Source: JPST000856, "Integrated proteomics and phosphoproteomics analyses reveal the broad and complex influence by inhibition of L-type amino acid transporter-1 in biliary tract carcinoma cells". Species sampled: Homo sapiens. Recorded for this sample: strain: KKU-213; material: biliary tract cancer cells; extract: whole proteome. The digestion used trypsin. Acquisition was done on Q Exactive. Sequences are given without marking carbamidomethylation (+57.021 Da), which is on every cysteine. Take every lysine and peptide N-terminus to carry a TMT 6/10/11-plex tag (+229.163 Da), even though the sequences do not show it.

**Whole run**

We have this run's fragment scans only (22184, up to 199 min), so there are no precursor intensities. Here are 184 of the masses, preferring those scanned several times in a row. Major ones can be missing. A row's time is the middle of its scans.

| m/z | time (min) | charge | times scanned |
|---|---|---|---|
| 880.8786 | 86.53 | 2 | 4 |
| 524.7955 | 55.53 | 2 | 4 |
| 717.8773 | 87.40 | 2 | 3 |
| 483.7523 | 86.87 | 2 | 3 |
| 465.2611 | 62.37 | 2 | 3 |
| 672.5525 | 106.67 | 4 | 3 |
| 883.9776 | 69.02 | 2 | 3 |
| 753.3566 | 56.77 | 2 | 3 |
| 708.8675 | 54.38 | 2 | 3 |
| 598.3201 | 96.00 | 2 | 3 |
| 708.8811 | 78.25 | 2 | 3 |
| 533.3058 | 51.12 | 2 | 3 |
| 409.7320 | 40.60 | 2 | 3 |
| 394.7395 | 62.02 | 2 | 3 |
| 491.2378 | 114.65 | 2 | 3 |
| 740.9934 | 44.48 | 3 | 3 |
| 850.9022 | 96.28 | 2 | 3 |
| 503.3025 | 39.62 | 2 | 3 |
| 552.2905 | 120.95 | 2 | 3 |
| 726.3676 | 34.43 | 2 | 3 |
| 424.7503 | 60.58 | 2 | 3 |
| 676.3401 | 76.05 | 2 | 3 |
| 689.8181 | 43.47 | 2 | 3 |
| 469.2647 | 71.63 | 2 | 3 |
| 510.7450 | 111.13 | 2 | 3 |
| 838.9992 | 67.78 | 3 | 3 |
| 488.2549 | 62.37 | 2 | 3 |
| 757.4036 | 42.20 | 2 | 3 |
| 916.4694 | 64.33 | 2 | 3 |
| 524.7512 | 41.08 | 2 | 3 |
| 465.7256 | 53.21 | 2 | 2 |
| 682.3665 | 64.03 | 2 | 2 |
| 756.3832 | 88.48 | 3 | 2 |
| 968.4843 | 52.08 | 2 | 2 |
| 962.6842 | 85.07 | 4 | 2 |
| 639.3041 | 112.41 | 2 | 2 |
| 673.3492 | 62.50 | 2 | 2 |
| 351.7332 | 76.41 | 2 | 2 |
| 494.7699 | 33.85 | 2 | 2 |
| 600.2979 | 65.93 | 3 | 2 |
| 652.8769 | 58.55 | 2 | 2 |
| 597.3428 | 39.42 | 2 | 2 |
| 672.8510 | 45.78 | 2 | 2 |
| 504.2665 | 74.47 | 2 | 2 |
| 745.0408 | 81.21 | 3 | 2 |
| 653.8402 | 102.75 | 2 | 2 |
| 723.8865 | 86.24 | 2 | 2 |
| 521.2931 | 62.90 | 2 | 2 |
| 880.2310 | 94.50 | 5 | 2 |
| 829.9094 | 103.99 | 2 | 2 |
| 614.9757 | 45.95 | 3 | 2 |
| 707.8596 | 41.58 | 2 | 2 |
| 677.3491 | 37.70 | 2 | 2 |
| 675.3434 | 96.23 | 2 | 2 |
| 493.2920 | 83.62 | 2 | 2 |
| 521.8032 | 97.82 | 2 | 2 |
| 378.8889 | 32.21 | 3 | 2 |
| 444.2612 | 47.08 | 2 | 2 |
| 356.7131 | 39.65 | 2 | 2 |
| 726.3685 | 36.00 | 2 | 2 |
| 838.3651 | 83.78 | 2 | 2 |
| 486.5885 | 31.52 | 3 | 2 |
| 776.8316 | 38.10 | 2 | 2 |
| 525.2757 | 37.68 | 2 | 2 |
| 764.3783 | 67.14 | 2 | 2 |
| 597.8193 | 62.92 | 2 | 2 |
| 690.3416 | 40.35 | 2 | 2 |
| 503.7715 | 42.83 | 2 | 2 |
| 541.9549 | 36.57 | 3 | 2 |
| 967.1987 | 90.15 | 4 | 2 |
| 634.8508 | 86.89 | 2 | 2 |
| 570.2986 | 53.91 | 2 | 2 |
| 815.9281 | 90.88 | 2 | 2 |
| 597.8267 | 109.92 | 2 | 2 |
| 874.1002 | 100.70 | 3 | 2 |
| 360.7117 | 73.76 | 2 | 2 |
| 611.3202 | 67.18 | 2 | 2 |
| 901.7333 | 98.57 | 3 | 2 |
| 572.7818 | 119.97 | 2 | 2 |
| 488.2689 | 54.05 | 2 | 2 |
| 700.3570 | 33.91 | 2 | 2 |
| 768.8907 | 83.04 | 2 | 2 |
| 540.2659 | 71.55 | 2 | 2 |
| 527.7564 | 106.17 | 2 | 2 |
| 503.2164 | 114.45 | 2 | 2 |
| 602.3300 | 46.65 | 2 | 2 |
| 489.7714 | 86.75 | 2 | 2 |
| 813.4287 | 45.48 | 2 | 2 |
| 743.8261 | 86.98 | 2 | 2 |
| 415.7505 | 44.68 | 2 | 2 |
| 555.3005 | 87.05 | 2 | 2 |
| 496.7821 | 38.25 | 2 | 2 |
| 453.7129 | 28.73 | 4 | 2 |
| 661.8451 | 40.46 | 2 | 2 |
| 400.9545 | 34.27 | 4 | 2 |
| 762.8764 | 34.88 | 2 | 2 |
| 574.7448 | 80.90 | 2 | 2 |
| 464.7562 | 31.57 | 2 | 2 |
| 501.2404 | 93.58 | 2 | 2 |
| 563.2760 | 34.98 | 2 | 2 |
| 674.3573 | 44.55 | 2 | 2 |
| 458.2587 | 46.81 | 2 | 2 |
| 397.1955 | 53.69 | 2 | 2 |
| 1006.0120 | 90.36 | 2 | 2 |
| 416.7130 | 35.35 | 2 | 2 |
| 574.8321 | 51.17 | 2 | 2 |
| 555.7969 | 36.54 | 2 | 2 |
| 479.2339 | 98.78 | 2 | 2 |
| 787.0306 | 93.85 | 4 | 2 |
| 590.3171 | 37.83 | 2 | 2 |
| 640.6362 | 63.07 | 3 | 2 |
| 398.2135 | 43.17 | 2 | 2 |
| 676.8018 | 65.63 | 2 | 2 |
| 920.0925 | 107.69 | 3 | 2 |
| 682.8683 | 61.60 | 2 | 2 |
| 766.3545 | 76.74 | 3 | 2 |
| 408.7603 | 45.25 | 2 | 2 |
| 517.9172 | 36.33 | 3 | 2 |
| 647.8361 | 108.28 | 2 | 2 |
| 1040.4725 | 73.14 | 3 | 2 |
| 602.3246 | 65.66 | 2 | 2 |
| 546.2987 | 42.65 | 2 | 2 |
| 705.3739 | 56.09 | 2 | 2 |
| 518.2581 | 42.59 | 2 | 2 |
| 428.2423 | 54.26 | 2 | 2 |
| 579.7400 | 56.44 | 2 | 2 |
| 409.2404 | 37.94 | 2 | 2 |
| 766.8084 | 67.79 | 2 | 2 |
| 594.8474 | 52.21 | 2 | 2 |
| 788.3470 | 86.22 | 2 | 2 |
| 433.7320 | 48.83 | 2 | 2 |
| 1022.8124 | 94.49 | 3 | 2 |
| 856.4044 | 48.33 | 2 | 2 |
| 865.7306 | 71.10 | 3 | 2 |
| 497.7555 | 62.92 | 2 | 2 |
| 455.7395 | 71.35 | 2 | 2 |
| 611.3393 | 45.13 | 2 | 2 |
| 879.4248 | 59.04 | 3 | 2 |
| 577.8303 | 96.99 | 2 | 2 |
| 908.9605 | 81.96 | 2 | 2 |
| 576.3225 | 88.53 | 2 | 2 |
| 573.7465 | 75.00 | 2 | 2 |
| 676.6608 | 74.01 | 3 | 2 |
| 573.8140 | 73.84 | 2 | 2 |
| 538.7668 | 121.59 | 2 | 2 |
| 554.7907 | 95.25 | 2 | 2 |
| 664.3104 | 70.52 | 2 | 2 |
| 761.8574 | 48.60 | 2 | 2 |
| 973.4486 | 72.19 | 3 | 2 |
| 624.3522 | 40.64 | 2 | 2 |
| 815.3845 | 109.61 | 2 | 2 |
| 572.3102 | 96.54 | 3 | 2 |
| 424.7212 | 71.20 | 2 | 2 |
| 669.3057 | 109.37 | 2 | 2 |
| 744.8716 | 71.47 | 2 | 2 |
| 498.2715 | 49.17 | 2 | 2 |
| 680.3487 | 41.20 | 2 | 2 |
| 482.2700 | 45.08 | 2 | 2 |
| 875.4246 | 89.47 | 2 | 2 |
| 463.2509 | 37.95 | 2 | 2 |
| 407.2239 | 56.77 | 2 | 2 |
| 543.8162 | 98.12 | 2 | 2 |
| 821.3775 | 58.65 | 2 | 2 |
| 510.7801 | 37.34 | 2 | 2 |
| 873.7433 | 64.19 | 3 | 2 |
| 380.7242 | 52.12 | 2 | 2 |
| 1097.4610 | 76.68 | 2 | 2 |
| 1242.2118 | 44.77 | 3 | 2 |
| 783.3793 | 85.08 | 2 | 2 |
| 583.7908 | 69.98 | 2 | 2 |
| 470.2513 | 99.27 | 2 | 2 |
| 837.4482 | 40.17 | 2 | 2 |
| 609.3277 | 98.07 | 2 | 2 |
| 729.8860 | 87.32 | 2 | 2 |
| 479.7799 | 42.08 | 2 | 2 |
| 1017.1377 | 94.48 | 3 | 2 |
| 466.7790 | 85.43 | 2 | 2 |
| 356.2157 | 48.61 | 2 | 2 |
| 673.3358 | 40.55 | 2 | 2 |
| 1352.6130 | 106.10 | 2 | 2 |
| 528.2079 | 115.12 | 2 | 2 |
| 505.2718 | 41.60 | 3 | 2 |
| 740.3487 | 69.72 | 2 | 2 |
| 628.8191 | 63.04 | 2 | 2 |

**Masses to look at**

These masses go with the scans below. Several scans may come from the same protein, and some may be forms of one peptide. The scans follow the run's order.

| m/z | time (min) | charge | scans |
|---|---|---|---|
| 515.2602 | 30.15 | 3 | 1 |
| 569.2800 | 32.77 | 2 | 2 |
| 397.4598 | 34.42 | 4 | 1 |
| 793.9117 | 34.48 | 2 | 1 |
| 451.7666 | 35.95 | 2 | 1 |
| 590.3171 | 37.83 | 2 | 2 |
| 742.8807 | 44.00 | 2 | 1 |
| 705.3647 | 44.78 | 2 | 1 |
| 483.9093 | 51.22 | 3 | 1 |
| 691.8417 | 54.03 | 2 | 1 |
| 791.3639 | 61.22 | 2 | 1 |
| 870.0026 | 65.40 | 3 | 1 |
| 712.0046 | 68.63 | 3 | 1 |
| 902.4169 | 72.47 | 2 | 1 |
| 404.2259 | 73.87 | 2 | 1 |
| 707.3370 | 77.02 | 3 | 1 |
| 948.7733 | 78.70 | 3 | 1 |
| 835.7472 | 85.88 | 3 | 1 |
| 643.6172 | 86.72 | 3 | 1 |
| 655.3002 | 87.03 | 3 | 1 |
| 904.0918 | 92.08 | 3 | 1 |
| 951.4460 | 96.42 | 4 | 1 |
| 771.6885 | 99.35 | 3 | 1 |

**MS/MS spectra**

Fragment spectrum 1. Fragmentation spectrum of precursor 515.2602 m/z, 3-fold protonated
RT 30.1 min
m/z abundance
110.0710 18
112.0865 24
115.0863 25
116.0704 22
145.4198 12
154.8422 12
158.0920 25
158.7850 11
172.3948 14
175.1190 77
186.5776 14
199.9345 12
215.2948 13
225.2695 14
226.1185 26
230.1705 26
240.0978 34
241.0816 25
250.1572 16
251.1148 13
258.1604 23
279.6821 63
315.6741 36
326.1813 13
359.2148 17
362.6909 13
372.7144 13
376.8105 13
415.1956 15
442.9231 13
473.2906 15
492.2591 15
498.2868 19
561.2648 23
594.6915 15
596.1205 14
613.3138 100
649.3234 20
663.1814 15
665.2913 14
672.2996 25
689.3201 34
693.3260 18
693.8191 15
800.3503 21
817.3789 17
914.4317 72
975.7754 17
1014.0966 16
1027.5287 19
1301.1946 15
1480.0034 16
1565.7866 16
Candidate peptides:
1. ERDPQQEQER: 0.99
Annotated peaks: 112.0865 -> imm. R-NH3; 158.0920 -> y1-NH3; 175.1190 -> y1; 226.1185 -> PQ internal; 230.1705 -> tag ion; 258.1604 -> b2(2+); 315.6741 -> b3(2+); 359.2148 -> b1; 415.1956 -> y3-NH3; 492.2591 -> b6(2+); 498.2868 -> b2-NH3; 561.2648 -> y4; 613.3138 -> b3-NH3; 672.2996 -> y5-NH3; 689.3201 -> y5; 800.3503 -> y6-NH3; 817.3789 -> y6; 914.4317 -> y7

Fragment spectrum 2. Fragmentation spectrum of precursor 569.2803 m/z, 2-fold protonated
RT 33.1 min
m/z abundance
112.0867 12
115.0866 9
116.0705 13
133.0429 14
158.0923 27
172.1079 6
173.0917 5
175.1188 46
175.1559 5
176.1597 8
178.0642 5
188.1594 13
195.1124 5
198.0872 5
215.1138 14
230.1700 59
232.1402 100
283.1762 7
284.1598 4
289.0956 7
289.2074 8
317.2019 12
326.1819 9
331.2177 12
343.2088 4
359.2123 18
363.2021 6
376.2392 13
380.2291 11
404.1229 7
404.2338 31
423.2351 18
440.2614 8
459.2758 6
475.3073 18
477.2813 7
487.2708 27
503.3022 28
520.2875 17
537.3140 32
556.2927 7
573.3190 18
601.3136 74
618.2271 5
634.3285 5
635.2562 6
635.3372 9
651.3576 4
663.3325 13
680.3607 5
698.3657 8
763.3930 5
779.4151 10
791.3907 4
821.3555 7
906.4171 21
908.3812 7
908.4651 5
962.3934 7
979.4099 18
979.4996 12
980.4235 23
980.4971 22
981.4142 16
Candidate peptides:
1. SSVCQN[+0.9840]GR: 0.99
Annotated peaks: 112.0867 -> imm. R-NH3; 133.0429 -> imm. C(cam); 158.0923 -> y1-NH3; 175.1188 -> y1; 215.1138 -> y2-NH3; 230.1700 -> tag ion; 232.1402 -> y2; 289.2074 -> a1; 317.2019 -> b1; 376.2392 -> a2; 404.1229 -> CQN[+0.9840] internal; 404.2338 -> b2; 475.3073 -> a3; 503.3022 -> b3; 618.2271 -> y5-NH3; 635.2562 -> y5; 635.3372 -> a4; 663.3325 -> b4; 763.3930 -> a5; 791.3907 -> b5; 821.3555 -> y7; 906.4171 -> b6

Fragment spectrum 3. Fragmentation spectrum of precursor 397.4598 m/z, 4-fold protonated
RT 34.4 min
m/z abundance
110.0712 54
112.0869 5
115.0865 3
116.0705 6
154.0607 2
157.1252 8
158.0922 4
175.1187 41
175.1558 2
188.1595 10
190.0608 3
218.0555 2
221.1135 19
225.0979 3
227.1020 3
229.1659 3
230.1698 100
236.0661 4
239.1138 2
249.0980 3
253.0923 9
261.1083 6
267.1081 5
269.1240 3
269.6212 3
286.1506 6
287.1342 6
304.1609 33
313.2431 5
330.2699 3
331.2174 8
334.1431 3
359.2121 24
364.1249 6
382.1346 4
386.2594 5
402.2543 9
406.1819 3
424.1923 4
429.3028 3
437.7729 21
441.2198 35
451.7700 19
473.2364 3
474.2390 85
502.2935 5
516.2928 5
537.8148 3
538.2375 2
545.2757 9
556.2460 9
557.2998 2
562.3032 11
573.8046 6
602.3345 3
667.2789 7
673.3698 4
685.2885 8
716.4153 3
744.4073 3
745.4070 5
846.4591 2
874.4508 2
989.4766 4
Candidate peptides:
1. EDAKEDHER: 0.99
Annotated peaks: 110.0712 -> imm. H; 112.0869 -> imm. R-NH3; 158.0922 -> y1-NH3; 175.1187 -> y1; 221.1135 -> y3(2+); 225.0979 -> DH-CO internal; 230.1698 -> tag ion; 239.1138 -> HE-CO internal; 249.0980 -> HE-H2O internal; 253.0923 -> DH internal; 267.1081 -> HE internal; 269.6212 -> y4-H2O(2+); 286.1506 -> y2-H2O; 287.1342 -> y2-NH3; 304.1609 -> y2; 331.2174 -> a1; 334.1431 -> y5-H2O(2+); 359.2121 -> b1; 364.1249 -> EDH-H2O internal; 382.1346 -> EDH internal; 424.1923 -> y3-NH3; 429.3028 -> AK internal; 441.2198 -> y3; 451.7700 -> b4(2+); 474.2390 -> b2; 516.2928 -> b5(2+); 538.2375 -> y4-H2O; 545.2757 -> b3; 556.2460 -> y4; 557.2998 -> y7(2+); 573.8046 -> b6(2+); 602.3345 -> KED internal; 667.2789 -> y5-H2O; 673.3698 -> DAKE internal; 685.2885 -> y5

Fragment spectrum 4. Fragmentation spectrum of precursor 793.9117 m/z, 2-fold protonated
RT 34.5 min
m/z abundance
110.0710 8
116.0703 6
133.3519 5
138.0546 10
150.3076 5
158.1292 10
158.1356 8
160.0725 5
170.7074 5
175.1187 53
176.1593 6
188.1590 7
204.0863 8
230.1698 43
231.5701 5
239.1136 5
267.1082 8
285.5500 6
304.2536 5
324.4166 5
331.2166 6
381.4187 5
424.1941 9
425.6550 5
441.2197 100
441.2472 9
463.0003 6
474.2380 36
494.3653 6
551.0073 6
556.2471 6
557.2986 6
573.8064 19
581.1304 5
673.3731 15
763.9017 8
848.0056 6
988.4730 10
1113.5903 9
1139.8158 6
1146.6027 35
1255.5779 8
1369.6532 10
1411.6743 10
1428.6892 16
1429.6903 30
The same neutral mass as scan 3, at another charge and at about the same time. Shared peaks include that scan's b2, b6(2+), y1, y3, y4 and y7(2+).
Candidate peptides:
1. EDAKEDHER: 0.90
Annotated peaks: 110.0710 -> imm. H; 175.1187 -> y1; 230.1698 -> tag ion; 239.1136 -> HE-CO internal; 267.1082 -> HE internal; 331.2166 -> a1; 424.1941 -> y3-NH3; 441.2197 -> y3; 474.2380 -> b2; 556.2471 -> y4; 557.2986 -> y7(2+); 573.8064 -> b6(2+); 673.3731 -> DAKE internal; 1113.5903 -> y7; 1146.6027 -> b6

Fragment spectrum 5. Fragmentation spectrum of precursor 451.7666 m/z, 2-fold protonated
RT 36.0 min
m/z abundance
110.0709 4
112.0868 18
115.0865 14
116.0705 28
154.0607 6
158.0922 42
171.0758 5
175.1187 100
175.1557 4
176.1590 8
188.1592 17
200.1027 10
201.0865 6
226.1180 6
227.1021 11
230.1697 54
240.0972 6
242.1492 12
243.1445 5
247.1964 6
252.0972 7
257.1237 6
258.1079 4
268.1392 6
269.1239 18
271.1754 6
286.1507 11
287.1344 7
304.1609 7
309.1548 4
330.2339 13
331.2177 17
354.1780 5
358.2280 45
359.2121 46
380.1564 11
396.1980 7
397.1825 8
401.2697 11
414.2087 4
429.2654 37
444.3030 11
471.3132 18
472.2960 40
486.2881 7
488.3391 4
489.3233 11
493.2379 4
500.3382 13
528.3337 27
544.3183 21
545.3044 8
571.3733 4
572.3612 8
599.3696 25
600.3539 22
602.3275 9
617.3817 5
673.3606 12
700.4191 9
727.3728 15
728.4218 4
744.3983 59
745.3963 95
Candidate peptides:
1. AGAVAER: 0.95
Annotated peaks: 112.0868 -> imm. R-NH3; 158.0922 -> y1-NH3; 175.1187 -> y1; 230.1697 -> tag ion; 242.1492 -> AVA internal; 286.1507 -> y2-H2O; 287.1344 -> y2-NH3; 304.1609 -> y2; 330.2339 -> a2; 358.2280 -> b2; 401.2697 -> a3; 429.2654 -> b3; 500.3382 -> a4; 528.3337 -> b4; 545.3044 -> y5; 571.3733 -> a5; 599.3696 -> b5; 602.3275 -> y6

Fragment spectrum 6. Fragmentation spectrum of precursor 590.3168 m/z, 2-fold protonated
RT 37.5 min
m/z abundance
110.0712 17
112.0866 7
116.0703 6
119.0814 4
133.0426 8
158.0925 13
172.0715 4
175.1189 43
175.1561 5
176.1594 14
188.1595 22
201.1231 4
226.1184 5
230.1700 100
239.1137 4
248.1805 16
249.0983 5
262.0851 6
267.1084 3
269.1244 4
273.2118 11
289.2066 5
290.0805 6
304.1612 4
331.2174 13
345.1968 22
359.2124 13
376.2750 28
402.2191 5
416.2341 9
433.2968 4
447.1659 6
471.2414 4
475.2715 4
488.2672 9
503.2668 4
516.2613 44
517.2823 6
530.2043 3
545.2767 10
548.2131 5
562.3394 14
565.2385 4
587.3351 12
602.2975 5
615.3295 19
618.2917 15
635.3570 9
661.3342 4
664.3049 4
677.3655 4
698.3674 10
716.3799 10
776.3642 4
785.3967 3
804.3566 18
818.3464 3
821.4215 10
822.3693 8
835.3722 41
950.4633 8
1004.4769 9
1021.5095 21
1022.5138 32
Candidate peptides:
1. EGEGSDK: 0.95
Annotated peaks: 230.1700 -> tag ion; 331.2174 -> a1; 359.2124 -> b1; 376.2750 -> y1; 416.2341 -> b2; 517.2823 -> a3; 545.2767 -> b3; 602.2975 -> b4; 635.3570 -> y4; 776.3642 -> a6; 804.3566 -> b6; 821.4215 -> y6
Probably mixed in: DGNVTCER, charge 2, m/z 590.29; its peaks: 175.1189 -> y1; 304.1612 -> y2; 402.2191 -> b2; 516.2613 -> b3; 565.2385 -> y4; 615.3295 -> b4; 664.3049 -> y5; 716.3799 -> b5; 835.3722 -> y7

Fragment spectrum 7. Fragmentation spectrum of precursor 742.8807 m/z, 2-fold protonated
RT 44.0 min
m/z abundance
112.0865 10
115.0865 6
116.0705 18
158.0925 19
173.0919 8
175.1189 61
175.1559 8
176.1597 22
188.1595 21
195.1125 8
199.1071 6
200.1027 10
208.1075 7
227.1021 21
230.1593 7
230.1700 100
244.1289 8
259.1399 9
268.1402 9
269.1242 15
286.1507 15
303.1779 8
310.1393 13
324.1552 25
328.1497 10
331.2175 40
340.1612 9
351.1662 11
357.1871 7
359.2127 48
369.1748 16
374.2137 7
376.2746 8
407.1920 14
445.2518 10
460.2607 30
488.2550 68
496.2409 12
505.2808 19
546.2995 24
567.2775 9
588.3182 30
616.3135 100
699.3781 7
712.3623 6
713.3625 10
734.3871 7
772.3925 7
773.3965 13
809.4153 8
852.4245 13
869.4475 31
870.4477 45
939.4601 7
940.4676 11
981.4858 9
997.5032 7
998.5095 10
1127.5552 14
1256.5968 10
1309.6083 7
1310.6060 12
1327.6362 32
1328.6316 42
Candidate peptides:
1. EEQPPETAAQR: 0.99
Annotated peaks: 112.0865 -> imm. R-NH3; 158.0925 -> y1-NH3; 173.0919 -> TA internal; 175.1189 -> y1; 195.1125 -> PP internal; 199.1071 -> PE-CO internal; 200.1027 -> AQ internal; 227.1021 -> PE internal; 230.1700 -> tag ion; 244.1289 -> TAA internal; 286.1507 -> y2-NH3; 303.1779 -> y2; 310.1393 -> PET-H2O internal; 324.1552 -> PPE internal; 328.1497 -> PET internal; 331.2175 -> a1; 357.1871 -> y3-NH3; 359.2127 -> b1; 374.2137 -> y3; 445.2518 -> y4; 460.2607 -> a2; 488.2550 -> b2; 496.2409 -> PPETA internal; 546.2995 -> y5; 567.2775 -> PPETAA internal; 588.3182 -> a3; 616.3135 -> b3; 713.3625 -> b4; 772.3925 -> y7; 852.4245 -> y8-NH3; 869.4475 -> y8; 939.4601 -> b6; 997.5032 -> y9

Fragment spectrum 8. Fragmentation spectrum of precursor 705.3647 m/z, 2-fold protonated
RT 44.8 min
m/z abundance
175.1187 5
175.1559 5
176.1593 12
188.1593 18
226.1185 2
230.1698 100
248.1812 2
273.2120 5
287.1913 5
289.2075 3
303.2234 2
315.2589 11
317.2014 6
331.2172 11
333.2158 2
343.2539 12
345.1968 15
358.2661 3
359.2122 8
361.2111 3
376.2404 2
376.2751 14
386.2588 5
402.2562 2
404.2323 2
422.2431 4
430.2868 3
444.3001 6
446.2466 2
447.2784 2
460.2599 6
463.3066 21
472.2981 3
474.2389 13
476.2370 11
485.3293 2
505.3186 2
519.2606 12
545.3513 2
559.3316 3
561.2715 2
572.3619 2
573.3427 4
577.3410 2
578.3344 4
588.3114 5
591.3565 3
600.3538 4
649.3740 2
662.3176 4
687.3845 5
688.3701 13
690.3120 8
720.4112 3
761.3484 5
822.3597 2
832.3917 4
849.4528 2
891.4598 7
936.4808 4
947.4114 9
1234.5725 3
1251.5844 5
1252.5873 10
Candidate peptides:
1. EDSEAADSK: 0.99
Annotated peaks: 230.1698 -> tag ion; 331.2172 -> a1; 358.2661 -> y1-H2O; 359.2122 -> b1; 376.2751 -> y1; 446.2466 -> a2; 463.3066 -> y2; 474.2389 -> b2; 561.2715 -> b3; 578.3344 -> y3; 649.3740 -> y4; 662.3176 -> a4; 690.3120 -> b4; 720.4112 -> y5; 761.3484 -> b5; 832.3917 -> b6; 849.4528 -> y6; 936.4808 -> y7; 947.4114 -> b7

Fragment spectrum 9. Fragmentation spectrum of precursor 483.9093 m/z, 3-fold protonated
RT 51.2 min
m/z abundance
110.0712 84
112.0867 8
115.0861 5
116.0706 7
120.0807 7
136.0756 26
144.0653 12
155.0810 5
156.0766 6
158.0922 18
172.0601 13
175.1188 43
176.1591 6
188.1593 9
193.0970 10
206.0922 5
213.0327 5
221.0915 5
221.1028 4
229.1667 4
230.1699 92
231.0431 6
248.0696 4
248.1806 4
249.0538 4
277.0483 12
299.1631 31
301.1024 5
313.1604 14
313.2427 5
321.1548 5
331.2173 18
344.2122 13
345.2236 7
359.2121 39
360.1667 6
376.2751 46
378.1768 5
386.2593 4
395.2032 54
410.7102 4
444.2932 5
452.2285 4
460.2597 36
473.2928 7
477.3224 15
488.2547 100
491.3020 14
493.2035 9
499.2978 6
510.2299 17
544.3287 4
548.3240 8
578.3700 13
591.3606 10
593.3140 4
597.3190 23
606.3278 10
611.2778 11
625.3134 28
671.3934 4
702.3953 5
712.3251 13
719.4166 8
Candidate peptides:
1. EEHLTTN[+0.9840]GYR: 0.99
Annotated peaks: 110.0712 -> imm. H; 112.0867 -> imm. R-NH3; 136.0756 -> imm. Y; 158.0922 -> y1-NH3; 175.1188 -> y1; 193.0970 -> GY-CO internal; 221.0915 -> GY internal; 230.1699 -> tag ion; 313.1604 -> b3(2+); 321.1548 -> y2-NH3; 331.2173 -> a1; 359.2121 -> b1; 378.1768 -> y3-NH3; 395.2032 -> y3; 460.2597 -> a2; 488.2547 -> b2; 493.2035 -> y4-NH3; 510.2299 -> y4; 597.3190 -> a3; 611.2778 -> y5; 625.3134 -> b3; 712.3251 -> y6

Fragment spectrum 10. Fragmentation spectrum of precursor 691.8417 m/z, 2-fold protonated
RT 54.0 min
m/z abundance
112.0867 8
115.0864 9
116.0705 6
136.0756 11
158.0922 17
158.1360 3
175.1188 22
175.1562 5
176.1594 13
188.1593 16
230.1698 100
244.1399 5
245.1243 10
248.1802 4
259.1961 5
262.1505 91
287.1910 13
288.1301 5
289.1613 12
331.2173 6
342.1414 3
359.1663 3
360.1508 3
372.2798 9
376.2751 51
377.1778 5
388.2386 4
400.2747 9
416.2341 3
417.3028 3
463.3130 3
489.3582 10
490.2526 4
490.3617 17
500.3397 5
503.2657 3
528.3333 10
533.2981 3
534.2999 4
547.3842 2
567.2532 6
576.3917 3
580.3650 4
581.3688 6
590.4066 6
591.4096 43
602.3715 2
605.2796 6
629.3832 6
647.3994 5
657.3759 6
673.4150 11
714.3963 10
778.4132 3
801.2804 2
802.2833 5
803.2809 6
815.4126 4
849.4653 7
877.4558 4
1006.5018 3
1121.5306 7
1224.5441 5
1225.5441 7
Candidate peptides:
1. GLQEGYEN[+0.9840]SR: 0.99
Annotated peaks: 112.0867 -> imm. R-NH3; 136.0756 -> imm. Y; 158.0922 -> y1-NH3; 175.1188 -> y1; 230.1698 -> tag ion; 244.1399 -> y2-H2O; 245.1243 -> y2-NH3; 259.1961 -> a1; 262.1505 -> y2; 287.1910 -> b1; 359.1663 -> y3-H2O; 360.1508 -> y3-NH3; 372.2798 -> a2; 377.1778 -> y3; 400.2747 -> b2; 500.3397 -> a3; 528.3333 -> b3; 629.3832 -> a4; 657.3759 -> b4; 714.3963 -> b5; 849.4653 -> a6; 877.4558 -> b6; 1006.5018 -> b7; 1121.5306 -> b8

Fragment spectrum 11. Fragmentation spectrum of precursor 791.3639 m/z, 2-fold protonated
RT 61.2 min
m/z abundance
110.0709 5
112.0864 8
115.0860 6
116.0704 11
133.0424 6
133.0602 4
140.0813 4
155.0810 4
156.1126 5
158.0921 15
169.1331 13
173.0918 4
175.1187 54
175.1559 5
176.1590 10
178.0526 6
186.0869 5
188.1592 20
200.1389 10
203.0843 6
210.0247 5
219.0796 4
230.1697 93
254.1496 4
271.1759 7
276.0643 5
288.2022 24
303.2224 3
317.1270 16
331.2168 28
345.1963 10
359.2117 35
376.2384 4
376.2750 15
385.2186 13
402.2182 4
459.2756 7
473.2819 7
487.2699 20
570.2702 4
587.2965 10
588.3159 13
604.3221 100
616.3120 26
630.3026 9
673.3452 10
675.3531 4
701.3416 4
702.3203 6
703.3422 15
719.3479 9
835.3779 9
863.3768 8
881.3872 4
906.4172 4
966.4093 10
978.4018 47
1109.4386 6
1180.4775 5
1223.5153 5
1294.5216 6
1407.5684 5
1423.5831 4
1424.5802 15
Candidate peptides:
1. EQESCN[+0.9840]MANIR: 0.99
Annotated peaks: 112.0864 -> imm. R-NH3; 133.0424 -> imm. C(cam); 158.0921 -> y1-NH3; 175.1187 -> y1; 186.0869 -> AN internal; 203.0843 -> MA internal; 230.1697 -> tag ion; 271.1759 -> y2-NH3; 276.0643 -> CN[+0.9840] internal; 288.2022 -> y2; 317.1270 -> MAN internal; 331.2168 -> a1; 359.2117 -> b1; 385.2186 -> y3-NH3; 459.2756 -> a2; 473.2819 -> y4; 487.2699 -> b2; 587.2965 -> y5-NH3; 588.3159 -> a3; 604.3221 -> y5; 616.3120 -> b3; 675.3531 -> a4; 702.3203 -> y6-NH3; 703.3422 -> b4; 719.3479 -> y6; 835.3779 -> a5; 863.3768 -> b5; 966.4093 -> y8; 978.4018 -> b6; 1109.4386 -> b7; 1180.4775 -> b8; 1223.5153 -> y10; 1294.5216 -> b9

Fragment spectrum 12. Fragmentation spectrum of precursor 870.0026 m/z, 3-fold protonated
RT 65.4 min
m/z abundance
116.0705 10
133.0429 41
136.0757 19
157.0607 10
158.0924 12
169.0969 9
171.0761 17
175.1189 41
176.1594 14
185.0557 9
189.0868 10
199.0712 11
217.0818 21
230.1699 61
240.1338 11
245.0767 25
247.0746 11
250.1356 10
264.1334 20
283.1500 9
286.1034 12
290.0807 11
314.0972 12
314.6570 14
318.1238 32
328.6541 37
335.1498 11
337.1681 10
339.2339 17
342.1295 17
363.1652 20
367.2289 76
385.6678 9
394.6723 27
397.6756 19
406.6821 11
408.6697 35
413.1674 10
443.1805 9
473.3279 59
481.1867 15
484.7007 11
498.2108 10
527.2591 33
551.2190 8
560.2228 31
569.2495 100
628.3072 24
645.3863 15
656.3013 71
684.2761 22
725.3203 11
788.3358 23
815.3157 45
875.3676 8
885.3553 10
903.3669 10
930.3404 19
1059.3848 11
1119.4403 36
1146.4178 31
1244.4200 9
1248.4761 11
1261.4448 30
Candidate peptides:
1. HCECSTDEVN[+0.9840]SEDMDAYCR: 0.99
Annotated peaks: 133.0429 -> imm. C(cam); 136.0757 -> imm. Y; 158.0924 -> y1-NH3; 171.0761 -> ST-H2O internal; 175.1189 -> y1; 189.0868 -> ST internal; 199.0712 -> TD-H2O internal; 217.0818 -> TD internal; 230.1699 -> tag ion; 245.0767 -> DE internal; 247.0746 -> DM internal; 264.1334 -> b2(2+); 290.0807 -> CE internal; 318.1238 -> y2-NH3; 328.6541 -> b3(2+); 335.1498 -> y2; 339.2339 -> a1; 367.2289 -> b1; 408.6697 -> b4(2+); 443.1805 -> b5-H2O(2+); 481.1867 -> y3-NH3; 498.2108 -> y3; 527.2591 -> b2; 551.2190 -> b7-H2O(2+); 560.2228 -> b7(2+); 569.2495 -> y4; 628.3072 -> a3; 656.3013 -> b3; 684.2761 -> y5; 815.3157 -> y6; 875.3676 -> a5; 885.3553 -> b5-H2O; 903.3669 -> b5; 930.3404 -> y7; 1059.3848 -> y8; 1119.4403 -> b7; 1146.4178 -> y9; 1244.4200 -> y10-NH3; 1248.4761 -> b8; 1261.4448 -> y10

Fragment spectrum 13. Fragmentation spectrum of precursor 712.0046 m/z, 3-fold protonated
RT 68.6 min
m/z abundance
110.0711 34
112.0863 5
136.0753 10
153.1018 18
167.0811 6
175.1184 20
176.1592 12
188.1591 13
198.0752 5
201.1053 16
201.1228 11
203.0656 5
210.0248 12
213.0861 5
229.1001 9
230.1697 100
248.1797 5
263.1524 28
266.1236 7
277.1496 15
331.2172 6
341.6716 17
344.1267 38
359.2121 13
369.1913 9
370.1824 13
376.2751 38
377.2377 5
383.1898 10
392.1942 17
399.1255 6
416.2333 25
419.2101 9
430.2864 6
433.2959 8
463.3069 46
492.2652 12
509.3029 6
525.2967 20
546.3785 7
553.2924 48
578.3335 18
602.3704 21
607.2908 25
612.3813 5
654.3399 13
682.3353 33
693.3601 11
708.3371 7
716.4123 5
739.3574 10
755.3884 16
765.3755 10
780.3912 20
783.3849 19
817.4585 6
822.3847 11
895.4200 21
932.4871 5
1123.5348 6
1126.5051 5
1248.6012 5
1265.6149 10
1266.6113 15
Candidate peptides:
1. EGHETPMDIDSDDSK: 0.99
Annotated peaks: 110.0711 -> imm. H; 201.1053 -> PM-CO internal; 203.0656 -> DS internal; 229.1001 -> PM internal; 230.1697 -> tag ion; 277.1496 -> b3(2+); 331.2172 -> a1; 341.6716 -> b4(2+); 344.1267 -> PMD internal; 359.2121 -> b1; 376.2751 -> y1; 383.1898 -> b5-H2O(2+); 392.1942 -> b5(2+); 416.2333 -> b2; 463.3069 -> y2; 525.2967 -> a3; 553.2924 -> b3; 578.3335 -> y3; 654.3399 -> a4; 682.3353 -> b4; 693.3601 -> y4; 755.3884 -> a5; 765.3755 -> b5-H2O; 780.3912 -> y5; 783.3849 -> b5; 895.4200 -> y6; 1123.5348 -> y8; 1126.5051 -> b8

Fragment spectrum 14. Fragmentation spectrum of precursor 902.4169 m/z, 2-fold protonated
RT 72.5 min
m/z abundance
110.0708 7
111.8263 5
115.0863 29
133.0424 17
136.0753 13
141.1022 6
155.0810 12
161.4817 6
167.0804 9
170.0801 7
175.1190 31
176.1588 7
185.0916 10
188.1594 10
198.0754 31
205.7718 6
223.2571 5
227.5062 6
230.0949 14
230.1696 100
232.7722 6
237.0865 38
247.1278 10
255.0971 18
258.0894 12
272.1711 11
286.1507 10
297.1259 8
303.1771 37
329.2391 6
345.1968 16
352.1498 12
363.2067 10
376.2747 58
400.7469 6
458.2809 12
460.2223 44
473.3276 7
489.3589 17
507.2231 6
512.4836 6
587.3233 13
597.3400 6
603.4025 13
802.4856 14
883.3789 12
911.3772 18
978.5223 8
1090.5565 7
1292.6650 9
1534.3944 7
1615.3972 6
Candidate peptides: no reliable match

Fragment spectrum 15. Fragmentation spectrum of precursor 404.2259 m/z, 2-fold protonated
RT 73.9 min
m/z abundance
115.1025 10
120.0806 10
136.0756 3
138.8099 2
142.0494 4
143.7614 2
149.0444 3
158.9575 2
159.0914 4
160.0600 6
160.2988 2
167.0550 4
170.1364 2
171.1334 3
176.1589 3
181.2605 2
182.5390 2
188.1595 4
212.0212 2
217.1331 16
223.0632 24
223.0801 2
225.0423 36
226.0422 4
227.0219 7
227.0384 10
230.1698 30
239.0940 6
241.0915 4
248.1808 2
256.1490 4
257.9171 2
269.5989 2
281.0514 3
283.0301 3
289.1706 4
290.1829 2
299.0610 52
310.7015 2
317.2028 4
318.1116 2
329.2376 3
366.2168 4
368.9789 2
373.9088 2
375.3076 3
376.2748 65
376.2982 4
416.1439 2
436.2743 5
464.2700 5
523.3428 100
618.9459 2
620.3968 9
Candidate peptides: unidentified

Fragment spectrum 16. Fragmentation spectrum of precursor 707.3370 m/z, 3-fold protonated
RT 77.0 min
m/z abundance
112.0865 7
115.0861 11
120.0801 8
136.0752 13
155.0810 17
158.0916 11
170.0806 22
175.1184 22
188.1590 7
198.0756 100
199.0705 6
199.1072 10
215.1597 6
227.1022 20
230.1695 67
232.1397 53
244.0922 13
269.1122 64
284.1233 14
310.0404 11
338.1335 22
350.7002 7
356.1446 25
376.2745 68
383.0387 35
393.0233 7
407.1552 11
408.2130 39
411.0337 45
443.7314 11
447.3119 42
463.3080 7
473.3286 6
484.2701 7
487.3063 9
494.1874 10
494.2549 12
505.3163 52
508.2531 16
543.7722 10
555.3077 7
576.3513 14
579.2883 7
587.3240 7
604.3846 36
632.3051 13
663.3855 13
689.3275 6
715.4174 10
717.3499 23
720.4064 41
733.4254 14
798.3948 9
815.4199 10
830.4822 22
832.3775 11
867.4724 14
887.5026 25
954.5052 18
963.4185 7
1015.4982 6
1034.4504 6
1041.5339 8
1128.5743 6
Candidate peptides:
1. RDAQDAEAAMDGAELDGR: 0.99
Annotated peaks: 112.0865 -> imm. R-NH3; 158.0916 -> y1-NH3; 175.1184 -> y1; 230.1695 -> tag ion; 232.1397 -> y2; 244.0922 -> DGA internal; 350.7002 -> b4(2+); 408.2130 -> b5(2+); 443.7314 -> b6(2+); 484.2701 -> b2-NH3; 508.2531 -> b7(2+); 543.7722 -> b8(2+); 555.3077 -> b3-NH3; 579.2883 -> b9(2+); 717.3499 -> y7; 798.3948 -> b5-NH3; 815.4199 -> b5; 832.3775 -> y8; 963.4185 -> y9; 1015.4982 -> b7; 1034.4504 -> y10

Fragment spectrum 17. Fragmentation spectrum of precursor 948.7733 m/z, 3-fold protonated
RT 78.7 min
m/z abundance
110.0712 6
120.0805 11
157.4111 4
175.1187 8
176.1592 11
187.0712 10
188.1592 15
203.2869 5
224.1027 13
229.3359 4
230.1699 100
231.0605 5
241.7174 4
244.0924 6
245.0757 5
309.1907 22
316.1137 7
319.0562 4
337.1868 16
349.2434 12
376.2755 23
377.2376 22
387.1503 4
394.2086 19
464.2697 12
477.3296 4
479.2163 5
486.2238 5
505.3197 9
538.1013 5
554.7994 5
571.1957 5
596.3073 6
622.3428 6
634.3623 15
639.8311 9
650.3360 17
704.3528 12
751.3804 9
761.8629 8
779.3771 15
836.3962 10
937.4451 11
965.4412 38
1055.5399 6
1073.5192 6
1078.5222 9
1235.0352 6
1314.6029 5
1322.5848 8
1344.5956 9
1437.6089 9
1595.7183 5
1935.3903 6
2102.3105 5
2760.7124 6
Candidate peptides:
1. FSGEEGEIEDDESGTENREEK: 0.99
Annotated peaks: 120.0805 -> imm. F; 187.0712 -> GE internal; 230.1699 -> tag ion; 231.0605 -> DD internal; 244.0924 -> EN internal; 245.0757 -> ED internal; 316.1137 -> GEE internal; 349.2434 -> a1; 376.2755 -> y1; 377.2376 -> b1; 464.2697 -> b2; 505.3197 -> y2; 596.3073 -> y8(2+); 622.3428 -> a4; 634.3623 -> y3; 639.8311 -> y9(2+); 650.3360 -> b4; 704.3528 -> y10(2+); 751.3804 -> a5; 761.8629 -> y11(2+); 779.3771 -> b5; 836.3962 -> b6; 937.4451 -> a7; 965.4412 -> b7; 1078.5222 -> b8; 1235.0352 -> b20(2+); 1322.5848 -> b10; 1437.6089 -> b11

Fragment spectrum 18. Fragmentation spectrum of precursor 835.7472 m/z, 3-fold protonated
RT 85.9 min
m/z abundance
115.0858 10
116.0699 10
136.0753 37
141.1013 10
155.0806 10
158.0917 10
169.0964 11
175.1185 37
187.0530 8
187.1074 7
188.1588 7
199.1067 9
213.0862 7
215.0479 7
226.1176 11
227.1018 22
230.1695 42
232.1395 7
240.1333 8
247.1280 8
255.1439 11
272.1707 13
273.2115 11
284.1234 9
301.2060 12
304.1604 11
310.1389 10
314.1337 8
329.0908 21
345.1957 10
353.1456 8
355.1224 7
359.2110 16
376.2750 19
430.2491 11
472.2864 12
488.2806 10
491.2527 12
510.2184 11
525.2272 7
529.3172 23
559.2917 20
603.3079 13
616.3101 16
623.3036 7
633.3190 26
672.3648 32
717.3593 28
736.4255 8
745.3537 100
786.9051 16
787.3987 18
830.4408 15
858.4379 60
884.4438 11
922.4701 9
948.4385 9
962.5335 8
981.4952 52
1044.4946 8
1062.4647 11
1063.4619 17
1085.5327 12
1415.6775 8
Candidate peptides:
1. EAEGELPESGGPAAPPDAELSPR: 0.99
Annotated peaks: 141.1013 -> PA-CO internal; 155.0806 -> GP internal; 158.0917 -> y1-NH3; 169.0964 -> PA internal; 175.1185 -> y1; 199.1067 -> PE-CO internal; 213.0862 -> PD internal; 226.1176 -> GPA internal; 227.1018 -> PE internal; 230.1695 -> tag ion; 240.1333 -> PAA internal; 255.1439 -> y2-NH3; 272.1707 -> y2; 284.1234 -> PDA internal; 310.1389 -> PPD internal; 314.1337 -> PES internal; 359.2110 -> b1; 430.2491 -> b2; 472.2864 -> y4; 491.2527 -> y9(2+); 510.2184 -> PPDAE internal; 525.2272 -> PESGGP internal; 559.2917 -> b3; 616.3101 -> b4; 623.3036 -> PPDAEL internal; 672.3648 -> y6; 717.3593 -> a5; 745.3537 -> b5; 787.3987 -> y7; 830.4408 -> a6; 858.4379 -> b6; 884.4438 -> y8; 981.4952 -> y9

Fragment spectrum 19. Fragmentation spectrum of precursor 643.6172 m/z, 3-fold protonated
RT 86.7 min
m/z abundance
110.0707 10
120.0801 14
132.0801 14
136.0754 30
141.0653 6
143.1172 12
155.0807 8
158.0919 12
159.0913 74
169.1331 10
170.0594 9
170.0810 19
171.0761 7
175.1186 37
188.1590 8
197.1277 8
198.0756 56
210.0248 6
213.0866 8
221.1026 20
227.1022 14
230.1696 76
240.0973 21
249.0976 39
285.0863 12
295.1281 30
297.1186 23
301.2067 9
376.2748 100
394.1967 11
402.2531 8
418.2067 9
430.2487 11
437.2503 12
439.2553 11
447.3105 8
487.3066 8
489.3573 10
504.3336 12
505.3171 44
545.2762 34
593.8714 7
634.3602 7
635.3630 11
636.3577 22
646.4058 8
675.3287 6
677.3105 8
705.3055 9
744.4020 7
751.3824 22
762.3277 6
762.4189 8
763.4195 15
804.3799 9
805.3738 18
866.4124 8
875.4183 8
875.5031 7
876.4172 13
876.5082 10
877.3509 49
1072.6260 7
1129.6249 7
Candidate peptides:
1. AEDCGDWDDMEK: 0.99
Annotated peaks: 159.0913 -> imm. W; 230.1696 -> tag ion; 301.2067 -> b1; 376.2748 -> y1; 402.2531 -> a2; 430.2487 -> b2; 487.3066 -> y2-H2O; 505.3171 -> y2; 545.2762 -> b3; 636.3577 -> y3; 677.3105 -> a4; 705.3055 -> b4; 751.3824 -> y4; 762.3277 -> b5; 866.4124 -> y5; 877.3509 -> b6

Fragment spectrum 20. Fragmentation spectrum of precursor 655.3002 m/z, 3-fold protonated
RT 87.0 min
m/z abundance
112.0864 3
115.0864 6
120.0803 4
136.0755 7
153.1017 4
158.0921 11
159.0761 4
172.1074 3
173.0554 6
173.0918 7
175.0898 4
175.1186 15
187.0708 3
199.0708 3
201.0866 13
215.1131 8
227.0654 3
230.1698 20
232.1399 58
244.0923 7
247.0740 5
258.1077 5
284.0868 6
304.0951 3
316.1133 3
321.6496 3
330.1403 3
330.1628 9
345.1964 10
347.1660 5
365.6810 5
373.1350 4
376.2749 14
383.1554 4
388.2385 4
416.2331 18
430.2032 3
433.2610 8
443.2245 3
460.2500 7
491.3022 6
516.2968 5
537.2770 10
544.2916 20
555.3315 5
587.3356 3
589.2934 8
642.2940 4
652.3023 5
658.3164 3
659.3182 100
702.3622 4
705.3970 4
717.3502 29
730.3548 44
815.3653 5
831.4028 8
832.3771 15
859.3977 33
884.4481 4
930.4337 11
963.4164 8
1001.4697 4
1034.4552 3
Against scan 16, this peptide measures about 156.11 Da lighter. The peaks in common include that scan's y1, y2, y7, y8, y9 and y10. Moved by the same mass: that scan's b5 to 659.3182 (b4 here), b7 to 859.3977 (b6 here).
Candidate peptides:
1. DAQDAEAAMDGAELDGR: 0.99
Annotated peaks: 112.0864 -> imm. R-NH3; 158.0921 -> y1-NH3; 159.0761 -> DA-CO internal; 173.0554 -> DG internal; 173.0918 -> AE-CO internal; 175.1186 -> y1; 187.0708 -> DA internal; 201.0866 -> AE internal; 215.1131 -> y2-NH3; 230.1698 -> tag ion; 232.1399 -> y2; 244.0923 -> QD internal; 247.0740 -> MD internal; 258.1077 -> GAE internal; 304.0951 -> MDG internal; 316.1133 -> DAE internal; 330.1403 -> y3-NH3; 345.1964 -> b1; 347.1660 -> y3; 373.1350 -> DGAE internal; 388.2385 -> a2; 416.2331 -> b2; 443.2245 -> y4-NH3; 460.2500 -> y4; 516.2968 -> a3; 544.2916 -> b3; 589.2934 -> y5; 642.2940 -> b4-NH3; 659.3182 -> b4; 702.3622 -> a5; 717.3502 -> y7; 730.3548 -> b5; 831.4028 -> a6; 832.3771 -> y8; 859.3977 -> b6; 930.4337 -> b7; 963.4164 -> y9; 1001.4697 -> b8; 1034.4552 -> y10

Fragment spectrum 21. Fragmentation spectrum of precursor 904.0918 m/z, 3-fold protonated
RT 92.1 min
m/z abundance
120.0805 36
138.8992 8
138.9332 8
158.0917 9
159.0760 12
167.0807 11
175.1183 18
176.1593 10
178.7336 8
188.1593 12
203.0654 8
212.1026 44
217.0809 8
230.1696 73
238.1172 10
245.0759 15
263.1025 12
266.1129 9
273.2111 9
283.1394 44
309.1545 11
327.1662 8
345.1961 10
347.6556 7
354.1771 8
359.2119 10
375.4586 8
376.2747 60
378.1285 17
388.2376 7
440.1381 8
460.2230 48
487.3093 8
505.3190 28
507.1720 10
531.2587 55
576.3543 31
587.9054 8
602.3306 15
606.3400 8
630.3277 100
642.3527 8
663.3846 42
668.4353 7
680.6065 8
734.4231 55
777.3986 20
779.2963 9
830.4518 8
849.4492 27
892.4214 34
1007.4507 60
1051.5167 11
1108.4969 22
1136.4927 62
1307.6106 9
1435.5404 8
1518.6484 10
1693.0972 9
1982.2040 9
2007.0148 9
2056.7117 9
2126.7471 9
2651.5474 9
Candidate peptides:
1. DDAVFDDEVAPNAASDN[+0.9840]ASAEK: 0.99
Annotated peaks: 120.0805 -> imm. F; 159.0760 -> AS internal; 203.0654 -> SD internal; 212.1026 -> PN internal; 217.0809 -> DE-CO internal; 230.1696 -> tag ion; 245.0759 -> DE internal; 263.1025 -> FD internal; 283.1394 -> APN internal; 345.1961 -> b1; 354.1771 -> APNA internal; 376.2747 -> y1; 378.1285 -> FDD internal; 460.2230 -> b2; 487.3093 -> y2-H2O; 505.3190 -> y2; 507.1720 -> FDDE internal; 531.2587 -> b3; 576.3543 -> y3; 602.3306 -> a4; 630.3277 -> b4; 663.3846 -> y4; 734.4231 -> y5; 777.3986 -> b5; 849.4492 -> y6; 892.4214 -> b6; 1007.4507 -> b7; 1051.5167 -> y8; 1108.4969 -> a8; 1136.4927 -> b8

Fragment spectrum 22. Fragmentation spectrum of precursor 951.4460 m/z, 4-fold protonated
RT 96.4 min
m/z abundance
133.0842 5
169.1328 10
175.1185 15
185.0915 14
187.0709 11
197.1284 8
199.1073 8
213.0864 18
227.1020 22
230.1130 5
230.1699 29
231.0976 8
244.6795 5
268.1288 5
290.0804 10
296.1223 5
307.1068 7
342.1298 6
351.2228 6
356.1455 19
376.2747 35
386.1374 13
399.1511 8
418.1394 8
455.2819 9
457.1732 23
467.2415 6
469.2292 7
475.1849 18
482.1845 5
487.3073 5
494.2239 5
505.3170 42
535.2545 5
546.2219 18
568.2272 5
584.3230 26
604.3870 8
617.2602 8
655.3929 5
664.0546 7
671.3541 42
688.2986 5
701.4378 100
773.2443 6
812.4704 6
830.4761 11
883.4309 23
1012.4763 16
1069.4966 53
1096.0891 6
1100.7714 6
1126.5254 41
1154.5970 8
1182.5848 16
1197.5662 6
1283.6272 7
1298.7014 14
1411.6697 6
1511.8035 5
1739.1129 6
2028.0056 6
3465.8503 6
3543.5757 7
Candidate peptides:
1. GPAESPDEGITTTEGEGECEQTPEELEPVEK: 0.90
Annotated peaks: 169.1328 -> PV-CO internal; 185.0915 -> SP internal; 187.0709 -> EG internal; 197.1284 -> PV internal; 199.1073 -> TP internal; 213.0864 -> PD internal; 227.1020 -> PE internal; 230.1130 -> QT internal; 230.1699 -> tag ion; 231.0976 -> TE internal; 290.0804 -> EC internal; 342.1298 -> PDE internal; 351.2228 -> y4(2+); 356.1455 -> PEE internal; 376.2747 -> y1; 399.1511 -> PDEG internal; 418.1394 -> CEQ internal; 455.2819 -> b3; 469.2292 -> PEEL internal; 487.3073 -> y2-H2O; 505.3170 -> y2; 584.3230 -> b4; 604.3870 -> y3; 671.3541 -> b5; 701.4378 -> y4; 812.4704 -> y5-H2O; 830.4761 -> y5; 883.4309 -> b7; 1012.4763 -> b8; 1069.4966 -> b9; 1182.5848 -> b10; 1283.6272 -> b11; 1298.7014 -> y9

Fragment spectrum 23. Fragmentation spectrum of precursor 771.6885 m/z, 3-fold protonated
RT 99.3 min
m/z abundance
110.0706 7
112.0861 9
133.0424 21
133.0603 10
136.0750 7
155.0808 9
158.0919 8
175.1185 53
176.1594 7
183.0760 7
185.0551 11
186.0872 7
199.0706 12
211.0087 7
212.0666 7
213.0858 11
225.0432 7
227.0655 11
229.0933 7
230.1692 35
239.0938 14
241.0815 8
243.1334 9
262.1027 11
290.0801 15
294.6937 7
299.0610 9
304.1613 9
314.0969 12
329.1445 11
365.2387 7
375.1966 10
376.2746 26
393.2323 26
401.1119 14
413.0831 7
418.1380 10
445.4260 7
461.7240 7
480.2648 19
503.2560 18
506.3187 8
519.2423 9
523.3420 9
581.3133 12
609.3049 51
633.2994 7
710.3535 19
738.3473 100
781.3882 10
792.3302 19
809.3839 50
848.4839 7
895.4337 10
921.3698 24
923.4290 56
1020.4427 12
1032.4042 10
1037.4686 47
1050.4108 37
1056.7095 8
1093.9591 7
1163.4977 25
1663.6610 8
Candidate peptides:
1. YSEEANNLIEECEQAER: 0.99
Annotated peaks: 112.0861 -> imm. R-NH3; 133.0424 -> imm. C(cam); 136.0750 -> imm. Y; 158.0919 -> y1-NH3; 175.1185 -> y1; 186.0872 -> AN internal; 229.0933 -> NN internal; 230.1692 -> tag ion; 243.1334 -> IE internal; 290.0801 -> EC internal; 304.1613 -> y2; 329.1445 -> EQA internal; 365.2387 -> a1; 375.1966 -> y3; 393.2323 -> b1; 418.1380 -> CEQ internal; 480.2648 -> b2; 503.2560 -> y4; 581.3133 -> a3; 609.3049 -> b3; 710.3535 -> a4; 738.3473 -> b4; 781.3882 -> a5; 792.3302 -> y6; 809.3839 -> b5; 895.4337 -> a6; 921.3698 -> y7; 923.4290 -> b6; 1020.4427 -> b7-NH3; 1032.4042 -> y8-H2O; 1037.4686 -> b7; 1050.4108 -> y8; 1163.4977 -> y9

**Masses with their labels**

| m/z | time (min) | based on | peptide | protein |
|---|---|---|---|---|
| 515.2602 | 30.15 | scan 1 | ERDPQQEQER | ASPSCR1 |
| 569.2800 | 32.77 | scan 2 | SSVCQN[+0.9840]GR | SORT1 |
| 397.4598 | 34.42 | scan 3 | EDAKEDHER | NUP107 |
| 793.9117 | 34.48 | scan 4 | EDAKEDHER | NUP107 |
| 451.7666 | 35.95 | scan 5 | AGAVAER | HEXA |
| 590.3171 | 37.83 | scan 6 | EGEGSDK | THRAP3 |
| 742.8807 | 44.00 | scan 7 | EEQPPETAAQR | ERO1A |
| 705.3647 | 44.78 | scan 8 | EDSEAADSK | CRYBG1 |
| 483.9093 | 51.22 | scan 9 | EEHLTTN[+0.9840]GYR | SORT1 |
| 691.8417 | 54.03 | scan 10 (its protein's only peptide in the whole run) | GLQEGYEN[+0.9840]SR | UBE2O (rests on one peptide) |
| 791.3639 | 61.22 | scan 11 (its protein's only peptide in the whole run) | EQESCN[+0.9840]MANIR | UTP6 (rests on one peptide) |
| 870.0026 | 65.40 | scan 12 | HCECSTDEVN[+0.9840]SEDMDAYCR | ITGB1 |
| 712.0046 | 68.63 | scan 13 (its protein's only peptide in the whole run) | EGHETPMDIDSDDSK | DTX3L (rests on one peptide) |
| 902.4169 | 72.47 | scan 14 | unlabelled | - |
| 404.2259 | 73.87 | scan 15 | unlabelled | - |
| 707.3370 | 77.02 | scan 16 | RDAQDAEAAMDGAELDGR | SRSF8 |
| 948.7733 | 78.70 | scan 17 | FSGEEGEIEDDESGTENREEK | THRAP3 |
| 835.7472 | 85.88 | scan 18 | EAEGELPESGGPAAPPDAELSPR | CRYBG1 |
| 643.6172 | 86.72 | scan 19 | AEDCGDWDDMEK | CRYBG1 |
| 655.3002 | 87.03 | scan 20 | DAQDAEAAMDGAELDGR | SRSF8 |
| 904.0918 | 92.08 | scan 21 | DDAVFDDEVAPNAASDN[+0.9840]ASAEK | CRYBG1 |
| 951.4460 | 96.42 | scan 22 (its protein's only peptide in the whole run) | GPAESPDEGITTTEGEGECEQTPEELEPVEK | MAP1B (rests on one peptide) |
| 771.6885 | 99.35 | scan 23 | YSEEANNLIEECEQAER | ERO1A |

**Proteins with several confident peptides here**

- Scans 2 and 9: 2 peptides of Sortilin (SORT1, Q99523). These scans cover residues 648-655 and 707-716 of its 831 residues.
- Scans 6 and 17: 2 peptides of Thyroid hormone receptor-associated protein 3 (THRAP3, Q9Y2W1). These scans cover residues 887-893 and 927-947 of its 955 residues.
- Scans 7 and 23: 2 peptides of ERO1-like protein alpha (ERO1A, Q96HE7). These scans cover residues 24-34 and 120-136 of its 468 residues.
- Scans 8, 18, 19 and 21: 4 peptides of Beta/gamma crystallin domain-containing protein 1 (CRYBG1, Q9Y4K1). These scans cover residues 192-214, 400-411, 444-465 and 816-824 of its 2131 residues.
- Scans 16 and 20: 2 peptides of Serine/arginine-rich splicing factor 8 (SRSF8, Q9BRL6). These scans cover residues 66-83 of its 282 residues.